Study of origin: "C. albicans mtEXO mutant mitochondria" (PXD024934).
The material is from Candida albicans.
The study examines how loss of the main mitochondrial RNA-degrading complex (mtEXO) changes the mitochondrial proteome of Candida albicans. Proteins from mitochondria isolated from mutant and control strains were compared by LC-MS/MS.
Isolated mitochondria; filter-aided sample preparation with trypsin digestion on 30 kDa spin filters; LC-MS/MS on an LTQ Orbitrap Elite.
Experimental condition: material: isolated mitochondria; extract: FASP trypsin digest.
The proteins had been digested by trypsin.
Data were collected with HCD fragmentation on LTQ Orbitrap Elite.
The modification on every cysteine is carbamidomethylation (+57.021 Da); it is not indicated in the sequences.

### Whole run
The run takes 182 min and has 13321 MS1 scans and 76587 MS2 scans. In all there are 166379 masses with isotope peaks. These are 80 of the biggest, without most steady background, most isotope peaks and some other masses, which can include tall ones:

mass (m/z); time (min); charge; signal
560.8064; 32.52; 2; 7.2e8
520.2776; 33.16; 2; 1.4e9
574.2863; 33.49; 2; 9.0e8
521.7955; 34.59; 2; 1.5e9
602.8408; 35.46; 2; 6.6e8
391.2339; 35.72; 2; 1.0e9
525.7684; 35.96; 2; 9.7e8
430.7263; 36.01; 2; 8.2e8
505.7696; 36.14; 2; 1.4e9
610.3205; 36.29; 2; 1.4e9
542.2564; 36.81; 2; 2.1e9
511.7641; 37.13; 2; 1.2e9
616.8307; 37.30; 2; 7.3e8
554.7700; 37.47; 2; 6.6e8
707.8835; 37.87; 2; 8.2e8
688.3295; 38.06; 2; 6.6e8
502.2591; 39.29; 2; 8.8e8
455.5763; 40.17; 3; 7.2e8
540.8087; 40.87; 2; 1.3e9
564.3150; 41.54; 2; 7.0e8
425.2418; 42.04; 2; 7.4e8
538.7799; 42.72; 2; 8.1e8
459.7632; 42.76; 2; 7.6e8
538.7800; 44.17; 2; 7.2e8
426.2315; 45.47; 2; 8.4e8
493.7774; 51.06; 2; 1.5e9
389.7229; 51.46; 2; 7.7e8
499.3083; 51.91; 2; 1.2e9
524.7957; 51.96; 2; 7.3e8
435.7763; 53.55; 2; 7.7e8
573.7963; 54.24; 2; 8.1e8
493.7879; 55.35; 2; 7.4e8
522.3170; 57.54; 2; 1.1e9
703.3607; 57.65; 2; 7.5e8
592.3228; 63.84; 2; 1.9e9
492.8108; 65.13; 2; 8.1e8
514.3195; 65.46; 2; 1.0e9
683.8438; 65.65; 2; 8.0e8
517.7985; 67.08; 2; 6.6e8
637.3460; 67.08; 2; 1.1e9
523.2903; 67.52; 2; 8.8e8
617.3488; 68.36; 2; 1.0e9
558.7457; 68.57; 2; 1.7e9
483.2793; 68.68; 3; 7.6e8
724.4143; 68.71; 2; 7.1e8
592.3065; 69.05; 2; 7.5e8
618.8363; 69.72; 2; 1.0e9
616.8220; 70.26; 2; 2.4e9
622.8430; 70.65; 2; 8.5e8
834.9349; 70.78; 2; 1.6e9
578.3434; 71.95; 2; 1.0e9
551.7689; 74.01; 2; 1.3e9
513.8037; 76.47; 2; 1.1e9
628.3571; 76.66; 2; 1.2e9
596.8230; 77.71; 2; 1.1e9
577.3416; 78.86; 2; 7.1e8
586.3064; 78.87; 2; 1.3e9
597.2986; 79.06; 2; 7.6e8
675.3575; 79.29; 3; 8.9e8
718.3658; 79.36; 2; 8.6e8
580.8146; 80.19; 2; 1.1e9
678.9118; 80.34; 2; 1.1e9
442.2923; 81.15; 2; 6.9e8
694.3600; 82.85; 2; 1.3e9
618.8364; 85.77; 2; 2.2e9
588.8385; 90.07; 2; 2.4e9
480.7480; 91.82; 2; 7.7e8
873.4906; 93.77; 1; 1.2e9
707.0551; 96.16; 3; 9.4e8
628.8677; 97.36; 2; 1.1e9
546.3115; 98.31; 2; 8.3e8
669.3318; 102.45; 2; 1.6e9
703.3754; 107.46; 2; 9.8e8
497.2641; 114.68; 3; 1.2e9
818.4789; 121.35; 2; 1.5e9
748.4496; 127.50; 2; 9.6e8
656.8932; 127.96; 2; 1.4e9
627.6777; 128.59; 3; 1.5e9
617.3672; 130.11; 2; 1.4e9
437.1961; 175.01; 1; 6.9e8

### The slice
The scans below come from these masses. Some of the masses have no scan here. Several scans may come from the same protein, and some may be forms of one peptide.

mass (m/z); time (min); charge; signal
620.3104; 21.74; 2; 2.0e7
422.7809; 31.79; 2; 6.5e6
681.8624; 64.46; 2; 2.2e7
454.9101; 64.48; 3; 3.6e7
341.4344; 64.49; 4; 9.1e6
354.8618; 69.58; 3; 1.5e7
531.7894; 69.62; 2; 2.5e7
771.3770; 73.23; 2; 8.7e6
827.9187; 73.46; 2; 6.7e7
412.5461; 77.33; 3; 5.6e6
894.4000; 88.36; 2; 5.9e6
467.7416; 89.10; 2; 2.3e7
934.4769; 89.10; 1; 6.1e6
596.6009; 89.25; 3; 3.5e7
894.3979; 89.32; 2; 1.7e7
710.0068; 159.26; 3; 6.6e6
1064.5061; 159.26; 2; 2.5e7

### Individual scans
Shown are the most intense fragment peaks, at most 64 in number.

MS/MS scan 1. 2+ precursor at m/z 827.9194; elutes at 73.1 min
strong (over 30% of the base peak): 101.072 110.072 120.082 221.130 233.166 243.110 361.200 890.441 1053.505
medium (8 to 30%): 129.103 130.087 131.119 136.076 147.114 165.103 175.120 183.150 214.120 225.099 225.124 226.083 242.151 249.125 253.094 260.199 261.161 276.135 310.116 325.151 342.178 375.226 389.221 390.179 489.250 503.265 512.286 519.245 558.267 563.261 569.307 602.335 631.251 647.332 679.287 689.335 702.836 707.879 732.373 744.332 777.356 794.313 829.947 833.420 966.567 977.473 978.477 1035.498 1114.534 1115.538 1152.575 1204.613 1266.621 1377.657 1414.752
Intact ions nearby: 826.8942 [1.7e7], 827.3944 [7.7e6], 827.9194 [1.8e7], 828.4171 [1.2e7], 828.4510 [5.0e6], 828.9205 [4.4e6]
Peak labels: 147.114 y1 +K, 260.199 y2 +L, 375.226 y3 +D, 512.286 y4 +H, 569.307 y5 +G, 732.373 y6 +Y, 833.420 y7 +T, 890.441 y8 +G, 1053.505 y9 +Y, 1152.575 y10 +V, 1266.621 y11 +N, 261.161 b2 +IF, 389.221 b3 +Q, 503.265 b4 +N, 602.335 b5 +V, 129.103 y1-H2O, 130.087 y1-NH3, 1035.498 y9-H2O, 1377.657 y12-NH3, 689.335 y12-NH3^2, 233.166 a2, 214.120 internal NV, 225.099 internal HD-CO, 243.110 internal QN, 253.094 internal HD, 276.135 internal FQ, 310.116 internal GHD, 342.178 internal QNV, 390.179 internal FQN, 489.250 internal FQNV, 101.072 immonium Q, 110.072 immonium H, 120.082 immonium F, 136.076 immonium Y
ID: IFQNVYGTYGHDLK - 99%
Likely co-fragmented peptide: TFTSTHSLVDSDWR (2+, m/z 826.39): 175.120 y1, 249.125 b2, 361.200 y2, 563.261 y4, 777.356 y6, 977.473 y8, 1114.534 y9

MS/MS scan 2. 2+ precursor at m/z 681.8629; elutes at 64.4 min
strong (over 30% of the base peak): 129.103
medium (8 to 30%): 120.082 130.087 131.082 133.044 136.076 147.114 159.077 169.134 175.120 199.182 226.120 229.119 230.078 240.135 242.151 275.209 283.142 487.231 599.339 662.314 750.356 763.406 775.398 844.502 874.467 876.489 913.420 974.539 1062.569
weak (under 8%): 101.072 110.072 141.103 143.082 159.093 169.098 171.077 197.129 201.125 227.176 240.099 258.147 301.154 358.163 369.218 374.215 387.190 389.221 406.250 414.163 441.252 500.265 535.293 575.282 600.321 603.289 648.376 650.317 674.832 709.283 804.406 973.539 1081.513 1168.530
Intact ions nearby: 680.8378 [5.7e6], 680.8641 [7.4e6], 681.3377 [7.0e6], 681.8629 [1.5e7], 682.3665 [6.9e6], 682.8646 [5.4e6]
Peak labels: 147.114 y1 +K, 275.209 y2 +K, 406.250 y3 +M, 535.293 y4 +E, 650.317 y5 +D, 763.406 y6 +I, 876.489 y7 +I, 1062.569 y8 +W, 301.154 b3 +GDK, 487.231 b4 +W, 600.321 b5 +I, 129.103 y1-H2O, 130.087 y1-NH3, 389.221 y3-NH3, 283.142 b3-H2O, 358.163 internal IDE, 159.093 immonium W
ID: GDKWIIDEMKK - 99%
Likely co-fragmented peptide: ASVEVVISPTSDR (2+, m/z 680.36): 159.077 b2, 175.120 y1, 258.147 b3, 387.190 b4, 575.282 y5, 662.314 y6, 775.398 y7, 874.467 y8, 973.539 y9

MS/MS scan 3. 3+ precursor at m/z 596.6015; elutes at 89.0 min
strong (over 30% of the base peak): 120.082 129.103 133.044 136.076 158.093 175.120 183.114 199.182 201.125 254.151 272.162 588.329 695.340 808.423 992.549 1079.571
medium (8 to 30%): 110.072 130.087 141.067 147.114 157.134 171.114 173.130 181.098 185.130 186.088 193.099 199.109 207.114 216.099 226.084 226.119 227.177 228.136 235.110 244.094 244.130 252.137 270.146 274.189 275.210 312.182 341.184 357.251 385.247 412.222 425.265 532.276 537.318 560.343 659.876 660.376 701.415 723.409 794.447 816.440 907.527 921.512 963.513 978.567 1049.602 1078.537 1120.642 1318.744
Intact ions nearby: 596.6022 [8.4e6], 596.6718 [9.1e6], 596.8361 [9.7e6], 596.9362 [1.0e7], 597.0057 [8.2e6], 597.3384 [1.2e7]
Peak labels: 175.120 y1 +R, 312.182 y2 +H, 425.265 y3 +I, 588.329 y4 +Y, 701.415 y5 +I, 816.440 y6 +D, 963.513 y7 +F, 1078.537 y8 +D, 186.088 b2 +NA, 158.093 a2, 110.072 immonium H, 120.082 immonium F, 133.044 immonium C(cam), 136.076 immonium Y
ID: NACGSGYDFDIYIHR - 99%

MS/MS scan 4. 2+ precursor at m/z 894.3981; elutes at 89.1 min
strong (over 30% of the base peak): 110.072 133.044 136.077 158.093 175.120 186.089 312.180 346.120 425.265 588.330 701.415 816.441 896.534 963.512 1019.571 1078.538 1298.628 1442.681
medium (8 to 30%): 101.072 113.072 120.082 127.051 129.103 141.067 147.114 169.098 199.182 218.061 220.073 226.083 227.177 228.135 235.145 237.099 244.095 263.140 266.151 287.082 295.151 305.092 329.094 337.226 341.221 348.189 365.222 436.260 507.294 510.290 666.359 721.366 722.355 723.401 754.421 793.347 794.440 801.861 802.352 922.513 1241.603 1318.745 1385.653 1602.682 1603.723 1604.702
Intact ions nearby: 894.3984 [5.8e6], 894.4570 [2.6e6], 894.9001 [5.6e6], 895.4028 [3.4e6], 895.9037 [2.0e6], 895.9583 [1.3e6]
Same neutral mass as scan 3, in a different charge state and at about the same time. Shared peaks include scan 3's y1, y2, y3, y4, y5, y6, y7 and y8.
Peak labels: 175.120 y1 +R, 312.180 y2 +H, 425.265 y3 +I, 588.330 y4 +Y, 701.415 y5 +I, 816.441 y6 +D, 963.512 y7 +F, 1078.538 y8 +D, 1241.603 y9 +Y, 1298.628 y10 +G, 1385.653 y11 +S, 1442.681 y12 +G, 801.861 y13^2 +C, 186.089 b2 +NA, 346.120 b3 +C, 295.151 y2-NH3, 793.347 y13-NH3^2, 329.094 b3-NH3, 158.093 a2, 218.061 internal CG, 287.082 internal CGS-H2O, 305.092 internal CGS, 110.072 immonium H, 120.082 immonium F, 133.044 immonium C(cam), 136.077 immonium Y
ID: NACGSGYDFDIYIHR - 99%

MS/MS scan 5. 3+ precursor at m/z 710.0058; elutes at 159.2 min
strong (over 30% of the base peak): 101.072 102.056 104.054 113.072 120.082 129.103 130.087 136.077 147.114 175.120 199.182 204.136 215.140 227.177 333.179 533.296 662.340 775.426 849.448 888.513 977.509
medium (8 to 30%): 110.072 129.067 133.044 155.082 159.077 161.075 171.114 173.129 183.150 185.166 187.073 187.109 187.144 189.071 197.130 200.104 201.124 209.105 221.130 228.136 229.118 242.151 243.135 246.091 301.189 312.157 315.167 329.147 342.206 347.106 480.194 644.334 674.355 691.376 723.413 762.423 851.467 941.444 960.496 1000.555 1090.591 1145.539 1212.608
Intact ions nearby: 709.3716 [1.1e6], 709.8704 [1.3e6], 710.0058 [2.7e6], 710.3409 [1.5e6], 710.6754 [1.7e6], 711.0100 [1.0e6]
Peak labels: 147.114 y1 +K, 204.136 y2 +G, 333.179 y3 +E, 533.296 y5 +SI, 662.340 y6 +E, 775.426 y7 +I, 888.513 y8 +L, 189.071 b2 +GM, 246.091 b3 +G, 480.194 b5 +AY, 129.103 y1-H2O, 130.087 y1-NH3, 187.109 y2-NH3, 315.167 y3-H2O, 644.334 y6-H2O, 161.075 a2, 347.106 internal CGE, 102.056 immonium E, 104.054 immonium M, 133.044 immonium C(cam), 136.077 immonium Y
ID: GMGAYICGEETALIESIEGK - 99%

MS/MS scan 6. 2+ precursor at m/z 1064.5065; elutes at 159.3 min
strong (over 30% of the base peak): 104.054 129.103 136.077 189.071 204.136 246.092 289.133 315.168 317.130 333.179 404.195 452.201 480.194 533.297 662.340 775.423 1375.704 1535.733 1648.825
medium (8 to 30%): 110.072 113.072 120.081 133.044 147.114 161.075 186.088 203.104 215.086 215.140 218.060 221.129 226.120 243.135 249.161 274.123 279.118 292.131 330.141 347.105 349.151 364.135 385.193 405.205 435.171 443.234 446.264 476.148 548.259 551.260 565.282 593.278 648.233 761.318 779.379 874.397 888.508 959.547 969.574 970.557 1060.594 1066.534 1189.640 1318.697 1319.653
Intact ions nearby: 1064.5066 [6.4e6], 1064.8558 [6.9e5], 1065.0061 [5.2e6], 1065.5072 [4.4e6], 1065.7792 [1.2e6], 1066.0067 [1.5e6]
The same neutral mass as scan 5, at another charge and at about the same time. Recurring here: scan 5's b5, y1, y2, y3, y5, y6, y7 and y8.
Peak labels: 147.114 y1 +K, 204.136 y2 +G, 333.179 y3 +E, 446.264 y4 +I, 533.297 y5 +S, 662.340 y6 +E, 775.423 y7 +I, 888.508 y8 +L, 959.547 y9 +A, 1060.594 y10 +T, 1189.640 y11 +E, 1375.704 y13 +GE, 1535.733 y14 +C, 1648.825 y15 +I, 189.071 b2 +GM, 246.092 b3 +G, 317.130 b4 +A, 480.194 b5 +Y, 593.278 b6 +I, 129.103 y1-H2O, 315.168 y3-H2O, 161.075 a2, 289.133 a4, 452.201 a5, 565.282 a6, 215.140 internal IE-CO, 218.060 internal CG, 243.135 internal IE, 274.123 internal IC, 292.131 internal GAY, 347.105 internal CGE, 476.148 internal CGEE, 104.054 immonium M, 133.044 immonium C(cam), 136.077 immonium Y
ID: GMGAYICGEETALIESIEGK - 99%

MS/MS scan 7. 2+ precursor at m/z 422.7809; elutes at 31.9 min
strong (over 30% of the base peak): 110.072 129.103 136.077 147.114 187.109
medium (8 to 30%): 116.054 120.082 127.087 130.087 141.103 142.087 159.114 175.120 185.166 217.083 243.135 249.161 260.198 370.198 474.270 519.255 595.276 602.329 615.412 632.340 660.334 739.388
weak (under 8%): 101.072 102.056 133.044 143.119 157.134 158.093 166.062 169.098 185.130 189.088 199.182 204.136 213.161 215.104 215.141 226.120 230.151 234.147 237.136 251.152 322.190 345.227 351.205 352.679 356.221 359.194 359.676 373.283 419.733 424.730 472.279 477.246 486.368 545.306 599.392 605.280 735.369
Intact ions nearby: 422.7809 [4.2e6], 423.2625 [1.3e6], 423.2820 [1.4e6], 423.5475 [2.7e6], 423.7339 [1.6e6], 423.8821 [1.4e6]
Peak labels: 147.114 y1 +K, 260.198 y2 +L, 373.283 y3 +I, 486.368 y4 +I, 615.412 y5 +E, 230.151 b2 +TK, 359.194 b3 +E, 472.279 b4 +I, 129.103 y1-H2O, 130.087 y1-NH3, 102.056 immonium E
ID: TKEIILK - 99%

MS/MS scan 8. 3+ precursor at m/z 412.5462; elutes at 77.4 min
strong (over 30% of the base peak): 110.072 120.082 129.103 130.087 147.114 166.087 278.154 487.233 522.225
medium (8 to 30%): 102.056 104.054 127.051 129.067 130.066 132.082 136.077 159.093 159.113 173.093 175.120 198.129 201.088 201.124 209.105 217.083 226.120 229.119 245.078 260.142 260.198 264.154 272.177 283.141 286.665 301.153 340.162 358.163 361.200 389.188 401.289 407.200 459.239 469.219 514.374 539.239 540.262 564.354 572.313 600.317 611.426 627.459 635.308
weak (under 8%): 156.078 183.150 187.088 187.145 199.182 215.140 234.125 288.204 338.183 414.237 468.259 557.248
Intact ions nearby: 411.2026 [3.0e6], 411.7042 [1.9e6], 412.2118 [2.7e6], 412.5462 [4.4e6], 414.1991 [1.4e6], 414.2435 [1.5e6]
Peak labels: 147.114 y1 +K, 278.154 y2 +M, 407.200 y3 +E, 522.225 y4 +D, 635.308 y5 +I, 301.153 b3 +GDK, 487.233 b4 +W, 600.317 b5 +I, 129.103 y1-H2O, 130.087 y1-NH3, 260.142 y2-H2O, 389.188 y3-H2O, 283.141 b3-H2O, 469.219 b4-H2O, 459.239 a4, 358.163 internal IDE, 102.056 immonium E, 104.054 immonium M, 159.093 immonium W
ID: GDKWIIDEMK selected as M+1 - 99%

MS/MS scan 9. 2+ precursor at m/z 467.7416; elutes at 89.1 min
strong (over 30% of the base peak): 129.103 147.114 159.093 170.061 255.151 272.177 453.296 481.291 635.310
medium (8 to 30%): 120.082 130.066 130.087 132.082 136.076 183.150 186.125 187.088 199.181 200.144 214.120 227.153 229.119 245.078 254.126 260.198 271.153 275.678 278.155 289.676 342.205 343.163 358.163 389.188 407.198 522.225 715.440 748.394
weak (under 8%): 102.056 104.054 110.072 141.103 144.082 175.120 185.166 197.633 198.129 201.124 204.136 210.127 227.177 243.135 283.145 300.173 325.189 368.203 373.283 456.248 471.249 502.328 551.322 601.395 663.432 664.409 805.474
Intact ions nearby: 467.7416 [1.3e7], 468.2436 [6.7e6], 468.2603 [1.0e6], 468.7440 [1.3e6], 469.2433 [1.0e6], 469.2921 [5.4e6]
Peak labels: 147.114 y1 +K, 278.155 y2 +M, 407.198 y3 +E, 522.225 y4 +D, 635.310 y5 +I, 748.394 y6 +I, 300.173 b2 +WI, 129.103 y1-H2O, 130.087 y1-NH3, 389.188 y3-H2O, 272.177 a2, 342.205 internal IID, 358.163 internal IDE, 471.249 internal IIDE, 102.056 immonium E, 104.054 immonium M, 159.093 immonium W
ID: WIIDEMK - 99%

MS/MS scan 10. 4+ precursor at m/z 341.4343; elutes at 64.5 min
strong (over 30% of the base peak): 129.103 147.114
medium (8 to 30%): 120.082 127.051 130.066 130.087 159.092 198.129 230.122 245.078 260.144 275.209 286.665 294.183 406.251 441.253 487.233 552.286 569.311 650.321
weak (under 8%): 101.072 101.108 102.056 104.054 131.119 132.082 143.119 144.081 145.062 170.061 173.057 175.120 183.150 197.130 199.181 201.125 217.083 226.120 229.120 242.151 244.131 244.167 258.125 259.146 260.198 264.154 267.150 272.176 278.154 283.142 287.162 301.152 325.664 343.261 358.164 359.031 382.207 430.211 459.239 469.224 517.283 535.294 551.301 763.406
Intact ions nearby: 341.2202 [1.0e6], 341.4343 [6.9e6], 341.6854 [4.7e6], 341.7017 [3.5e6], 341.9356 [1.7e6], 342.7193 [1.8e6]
Same neutral mass as scan 2, at another charge and at about the same time. Recurring here: scan 2's b3, b4, y1, y2, y3, y4, y5 and y6.
Peak labels: 147.114 y1 +K, 275.209 y2 +K, 406.251 y3 +M, 535.294 y4 +E, 650.321 y5 +D, 325.664 y5^2, 763.406 y6 +I, 382.207 y6^2, 173.057 b2 +GD, 301.152 b3 +K, 487.233 b4 +W, 129.103 y1-H2O, 130.087 y1-NH3, 517.283 y4-H2O, 259.146 y4-H2O^2, 283.142 b3-H2O, 469.224 b4-H2O, 145.062 a2, 459.239 a4, 358.164 internal IDE, 430.211 internal DKW, 101.108 immonium K, 102.056 immonium E, 104.054 immonium M, 159.092 immonium W
ID: GDKWIIDEMKK - 99%

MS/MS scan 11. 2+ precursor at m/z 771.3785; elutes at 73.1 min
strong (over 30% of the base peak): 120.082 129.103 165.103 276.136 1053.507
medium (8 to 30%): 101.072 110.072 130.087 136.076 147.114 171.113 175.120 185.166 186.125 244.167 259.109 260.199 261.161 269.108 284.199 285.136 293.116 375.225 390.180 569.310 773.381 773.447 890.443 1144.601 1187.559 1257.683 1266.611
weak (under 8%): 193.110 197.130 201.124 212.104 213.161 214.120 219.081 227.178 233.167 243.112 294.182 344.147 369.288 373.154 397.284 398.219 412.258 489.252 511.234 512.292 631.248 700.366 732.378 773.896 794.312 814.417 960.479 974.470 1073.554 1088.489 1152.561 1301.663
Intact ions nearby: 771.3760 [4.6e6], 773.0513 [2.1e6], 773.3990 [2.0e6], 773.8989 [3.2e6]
Relative to scan 1, this peptide measures about 113.08 Da lighter. Shared peaks include scan 1's y3, y4, y5, y6, y8, y9, y10 and y11. Moved by the same mass: that scan's b3 to 276.136 (b2 here), b4 to 390.180 (b3 here), b5 to 489.252 (b4 here).
Peak labels: 147.114 y1 +K, 260.199 y2 +L, 375.225 y3 +D, 512.292 y4 +H, 569.310 y5 +G, 732.378 y6 +Y, 890.443 y8 +GT, 1053.507 y9 +Y, 1152.561 y10 +V, 1266.611 y11 +N, 276.136 b2 +FQ, 390.180 b3 +N, 489.252 b4 +V, 129.103 y1-H2O, 130.087 y1-NH3, 259.109 b2-NH3, 373.154 b3-NH3, 186.125 internal NV-CO, 214.120 internal NV, 243.112 internal QN, 101.072 immonium Q, 110.072 immonium H, 120.082 immonium F, 136.076 immonium Y
ID: FQNVYGTYGHDLK - 99%

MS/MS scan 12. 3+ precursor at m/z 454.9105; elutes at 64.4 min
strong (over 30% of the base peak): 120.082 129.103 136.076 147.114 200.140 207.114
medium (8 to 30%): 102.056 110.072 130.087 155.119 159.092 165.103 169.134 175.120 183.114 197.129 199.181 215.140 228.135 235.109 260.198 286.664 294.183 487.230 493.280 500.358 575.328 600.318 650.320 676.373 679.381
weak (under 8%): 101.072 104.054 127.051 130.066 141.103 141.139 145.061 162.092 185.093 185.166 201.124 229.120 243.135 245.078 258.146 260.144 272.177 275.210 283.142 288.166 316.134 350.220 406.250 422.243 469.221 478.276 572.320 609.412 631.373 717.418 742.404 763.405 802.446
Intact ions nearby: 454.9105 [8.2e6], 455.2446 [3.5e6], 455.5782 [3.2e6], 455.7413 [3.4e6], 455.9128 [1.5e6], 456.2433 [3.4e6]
The same neutral mass as scan 2, at another charge and at about the same time. Recurring here: that scan's b4, b5, y1, y2, y3, y5 and y6.
Peak labels: 147.114 y1 +K, 275.210 y2 +K, 406.250 y3 +M, 650.320 y5 +DE, 763.405 y6 +I, 487.230 b4, 600.318 b5 +I, 129.103 y1-H2O, 130.087 y1-NH3, 283.142 b3-H2O, 469.221 b4-H2O, 145.061 a2, 572.320 a5, 102.056 immonium E, 104.054 immonium M, 159.092 immonium W
ID: GDKWIIDEMKK - 99%

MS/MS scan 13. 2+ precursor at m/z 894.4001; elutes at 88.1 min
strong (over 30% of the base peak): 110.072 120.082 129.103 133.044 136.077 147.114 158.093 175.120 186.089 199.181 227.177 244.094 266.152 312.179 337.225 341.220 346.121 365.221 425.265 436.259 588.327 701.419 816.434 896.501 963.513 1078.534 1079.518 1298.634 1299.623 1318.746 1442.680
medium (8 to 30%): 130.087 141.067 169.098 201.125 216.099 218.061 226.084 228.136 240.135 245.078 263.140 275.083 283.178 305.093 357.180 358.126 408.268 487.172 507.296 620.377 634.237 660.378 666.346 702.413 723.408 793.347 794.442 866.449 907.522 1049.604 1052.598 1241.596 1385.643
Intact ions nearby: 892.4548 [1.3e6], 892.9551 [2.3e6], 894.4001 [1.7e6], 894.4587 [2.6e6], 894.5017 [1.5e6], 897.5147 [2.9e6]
Same neutral mass as scan 3, at another charge. Recurring here: scan 3's y1, y2, y3, y4, y5, y6, y7 and y8.
Peak labels: 175.120 y1 +R, 312.179 y2 +H, 425.265 y3 +I, 588.327 y4 +Y, 701.419 y5 +I, 816.434 y6 +D, 963.513 y7 +F, 1078.534 y8 +D, 1241.596 y9 +Y, 1298.634 y10 +G, 1385.643 y11 +S, 1442.680 y12 +G, 186.089 b2 +NA, 346.121 b3 +C, 793.347 y13-NH3^2, 158.093 a2, 305.093 internal CGS, 110.072 immonium H, 120.082 immonium F, 133.044 immonium C(cam), 136.077 immonium Y
ID: NACGSGYDFDIYIHR - 99%

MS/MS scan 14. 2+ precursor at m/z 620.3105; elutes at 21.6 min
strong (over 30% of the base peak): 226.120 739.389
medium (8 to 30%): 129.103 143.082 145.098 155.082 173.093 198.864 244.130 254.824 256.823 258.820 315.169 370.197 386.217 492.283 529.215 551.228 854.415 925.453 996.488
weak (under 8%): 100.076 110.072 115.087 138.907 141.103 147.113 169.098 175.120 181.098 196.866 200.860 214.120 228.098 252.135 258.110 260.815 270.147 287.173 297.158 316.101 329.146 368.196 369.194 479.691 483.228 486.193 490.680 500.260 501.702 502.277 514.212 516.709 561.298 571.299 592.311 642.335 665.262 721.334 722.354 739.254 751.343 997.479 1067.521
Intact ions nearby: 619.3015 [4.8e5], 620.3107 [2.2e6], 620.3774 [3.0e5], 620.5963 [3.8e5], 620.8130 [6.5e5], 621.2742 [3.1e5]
Peak labels: 175.120 y1 +R, 386.217 y3 +PN, 500.260 y4 +N, 571.299 y5 +A, 642.335 y6 +A, 739.389 y7 +P, 370.197 y7^2, 925.453 y9 +AD, 996.488 y10 +A, 1067.521 y11 +A, 173.093 b2 +AT, 244.130 b3 +A, 315.169 b4 +A, 369.194 y3-NH3, 155.082 b2-H2O, 226.120 b3-H2O, 297.158 b4-H2O, 368.196 b5-H2O, 722.354 b9-H2O, 145.098 a2, 287.173 a4, 115.087 internal AA-CO, 141.103 internal PA-CO, 143.082 internal AA, 169.098 internal PA, 214.120 internal AAA, 258.110 internal AAD, 329.146 internal AAAD
ID: ATAAADPAANPNR - 99%

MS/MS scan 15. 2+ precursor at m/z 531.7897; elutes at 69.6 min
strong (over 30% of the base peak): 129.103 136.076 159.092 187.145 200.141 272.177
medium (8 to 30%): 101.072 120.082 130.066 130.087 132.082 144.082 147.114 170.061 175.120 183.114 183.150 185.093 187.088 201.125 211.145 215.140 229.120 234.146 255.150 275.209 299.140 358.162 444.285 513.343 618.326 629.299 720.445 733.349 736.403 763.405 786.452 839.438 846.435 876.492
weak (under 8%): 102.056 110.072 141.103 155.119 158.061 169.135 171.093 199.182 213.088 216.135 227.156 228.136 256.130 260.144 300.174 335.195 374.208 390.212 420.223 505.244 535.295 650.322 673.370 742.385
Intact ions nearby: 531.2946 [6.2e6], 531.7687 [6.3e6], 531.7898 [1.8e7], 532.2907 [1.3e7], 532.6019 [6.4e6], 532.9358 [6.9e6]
Compared with scan 9, this peptide measures about 128.10 Da heavier. Shared peaks include that scan's b2 and y1. Moved by the same mass: scan 9's y3 to 535.295 (y4 here), y4 to 650.322 (y5 here), y5 to 763.405 (y6 here), y6 to 876.492 (y7 here).
Peak labels: 147.114 y1 +K, 275.209 y2 +K, 535.295 y4 +EM, 650.322 y5 +D, 763.405 y6 +I, 876.492 y7 +I, 300.174 b2 +WI, 129.103 y1-H2O, 130.087 y1-NH3, 272.177 a2, 102.056 immonium E, 159.092 immonium W
ID: WIIDEMKK - 99%
Likely co-fragmented peptide: TLLDIDNTR (2+, m/z 530.79): 175.120 y1, 215.140 b2, 390.212 y3, 618.326 y5, 733.349 y6, 846.435 y7

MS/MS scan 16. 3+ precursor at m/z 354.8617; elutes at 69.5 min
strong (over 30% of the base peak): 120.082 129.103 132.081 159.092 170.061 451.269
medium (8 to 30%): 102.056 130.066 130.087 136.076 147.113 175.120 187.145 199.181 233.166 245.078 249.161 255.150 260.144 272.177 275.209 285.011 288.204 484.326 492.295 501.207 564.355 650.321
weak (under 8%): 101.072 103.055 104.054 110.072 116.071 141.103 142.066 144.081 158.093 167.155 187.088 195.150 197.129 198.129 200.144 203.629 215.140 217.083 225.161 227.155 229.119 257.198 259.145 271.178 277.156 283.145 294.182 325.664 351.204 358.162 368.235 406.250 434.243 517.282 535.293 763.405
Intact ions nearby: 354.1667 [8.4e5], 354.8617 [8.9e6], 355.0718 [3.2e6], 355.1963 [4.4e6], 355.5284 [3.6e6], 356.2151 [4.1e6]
The same neutral mass as scan 15, at another charge and at about the same time. The peaks in common include that scan's y1, y2, y4, y5 and y6.
Peak labels: 147.113 y1 +K, 275.209 y2 +K, 406.250 y3 +M, 203.629 y3^2, 535.293 y4 +E, 650.321 y5 +D, 325.664 y5^2, 763.405 y6 +I, 129.103 y1-H2O, 130.087 y1-NH3, 257.198 y2-H2O, 517.282 y4-H2O, 259.145 y4-H2O^2, 272.177 a2, 358.162 internal IDE, 102.056 immonium E, 104.054 immonium M, 159.092 immonium W
ID: WIIDEMKK - 99%

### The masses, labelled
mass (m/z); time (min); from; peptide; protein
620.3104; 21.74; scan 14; ATAAADPAANPNR; NDH51
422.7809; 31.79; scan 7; TKEIILK; NDH51
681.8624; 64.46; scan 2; GDKWIIDEMKK; NDH51
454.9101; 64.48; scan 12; GDKWIIDEMKK; NDH51
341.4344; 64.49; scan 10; GDKWIIDEMKK; NDH51
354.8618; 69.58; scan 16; WIIDEMKK; NDH51
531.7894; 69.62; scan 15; WIIDEMKK; NDH51
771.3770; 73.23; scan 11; FQNVYGTYGHDLK; NDH51
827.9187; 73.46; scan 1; IFQNVYGTYGHDLK; NDH51
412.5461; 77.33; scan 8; GDKWIIDEMK selected as M+1; NDH51
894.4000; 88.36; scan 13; NACGSGYDFDIYIHR; NDH51
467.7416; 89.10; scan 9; WIIDEMK; NDH51
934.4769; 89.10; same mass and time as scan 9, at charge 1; WIIDEMK; NDH51
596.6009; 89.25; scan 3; NACGSGYDFDIYIHR; NDH51
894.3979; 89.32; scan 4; NACGSGYDFDIYIHR; NDH51
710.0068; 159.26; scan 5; GMGAYICGEETALIESIEGK; NDH51
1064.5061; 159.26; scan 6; GMGAYICGEETALIESIEGK; NDH51

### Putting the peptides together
- Scans 1, 2, 3, 4, 5, 6, 7, 8, 9, 10, 11, 12, 13, 14, 15 and 16: 10 peptides of NADH dehydrogenase [ubiquinone] flavoprotein 1, mitochondrial (NDH51, Q59TD5). These scans cover residues 17-29, 40-53, 64-81 and 187-221 of its 490 residues.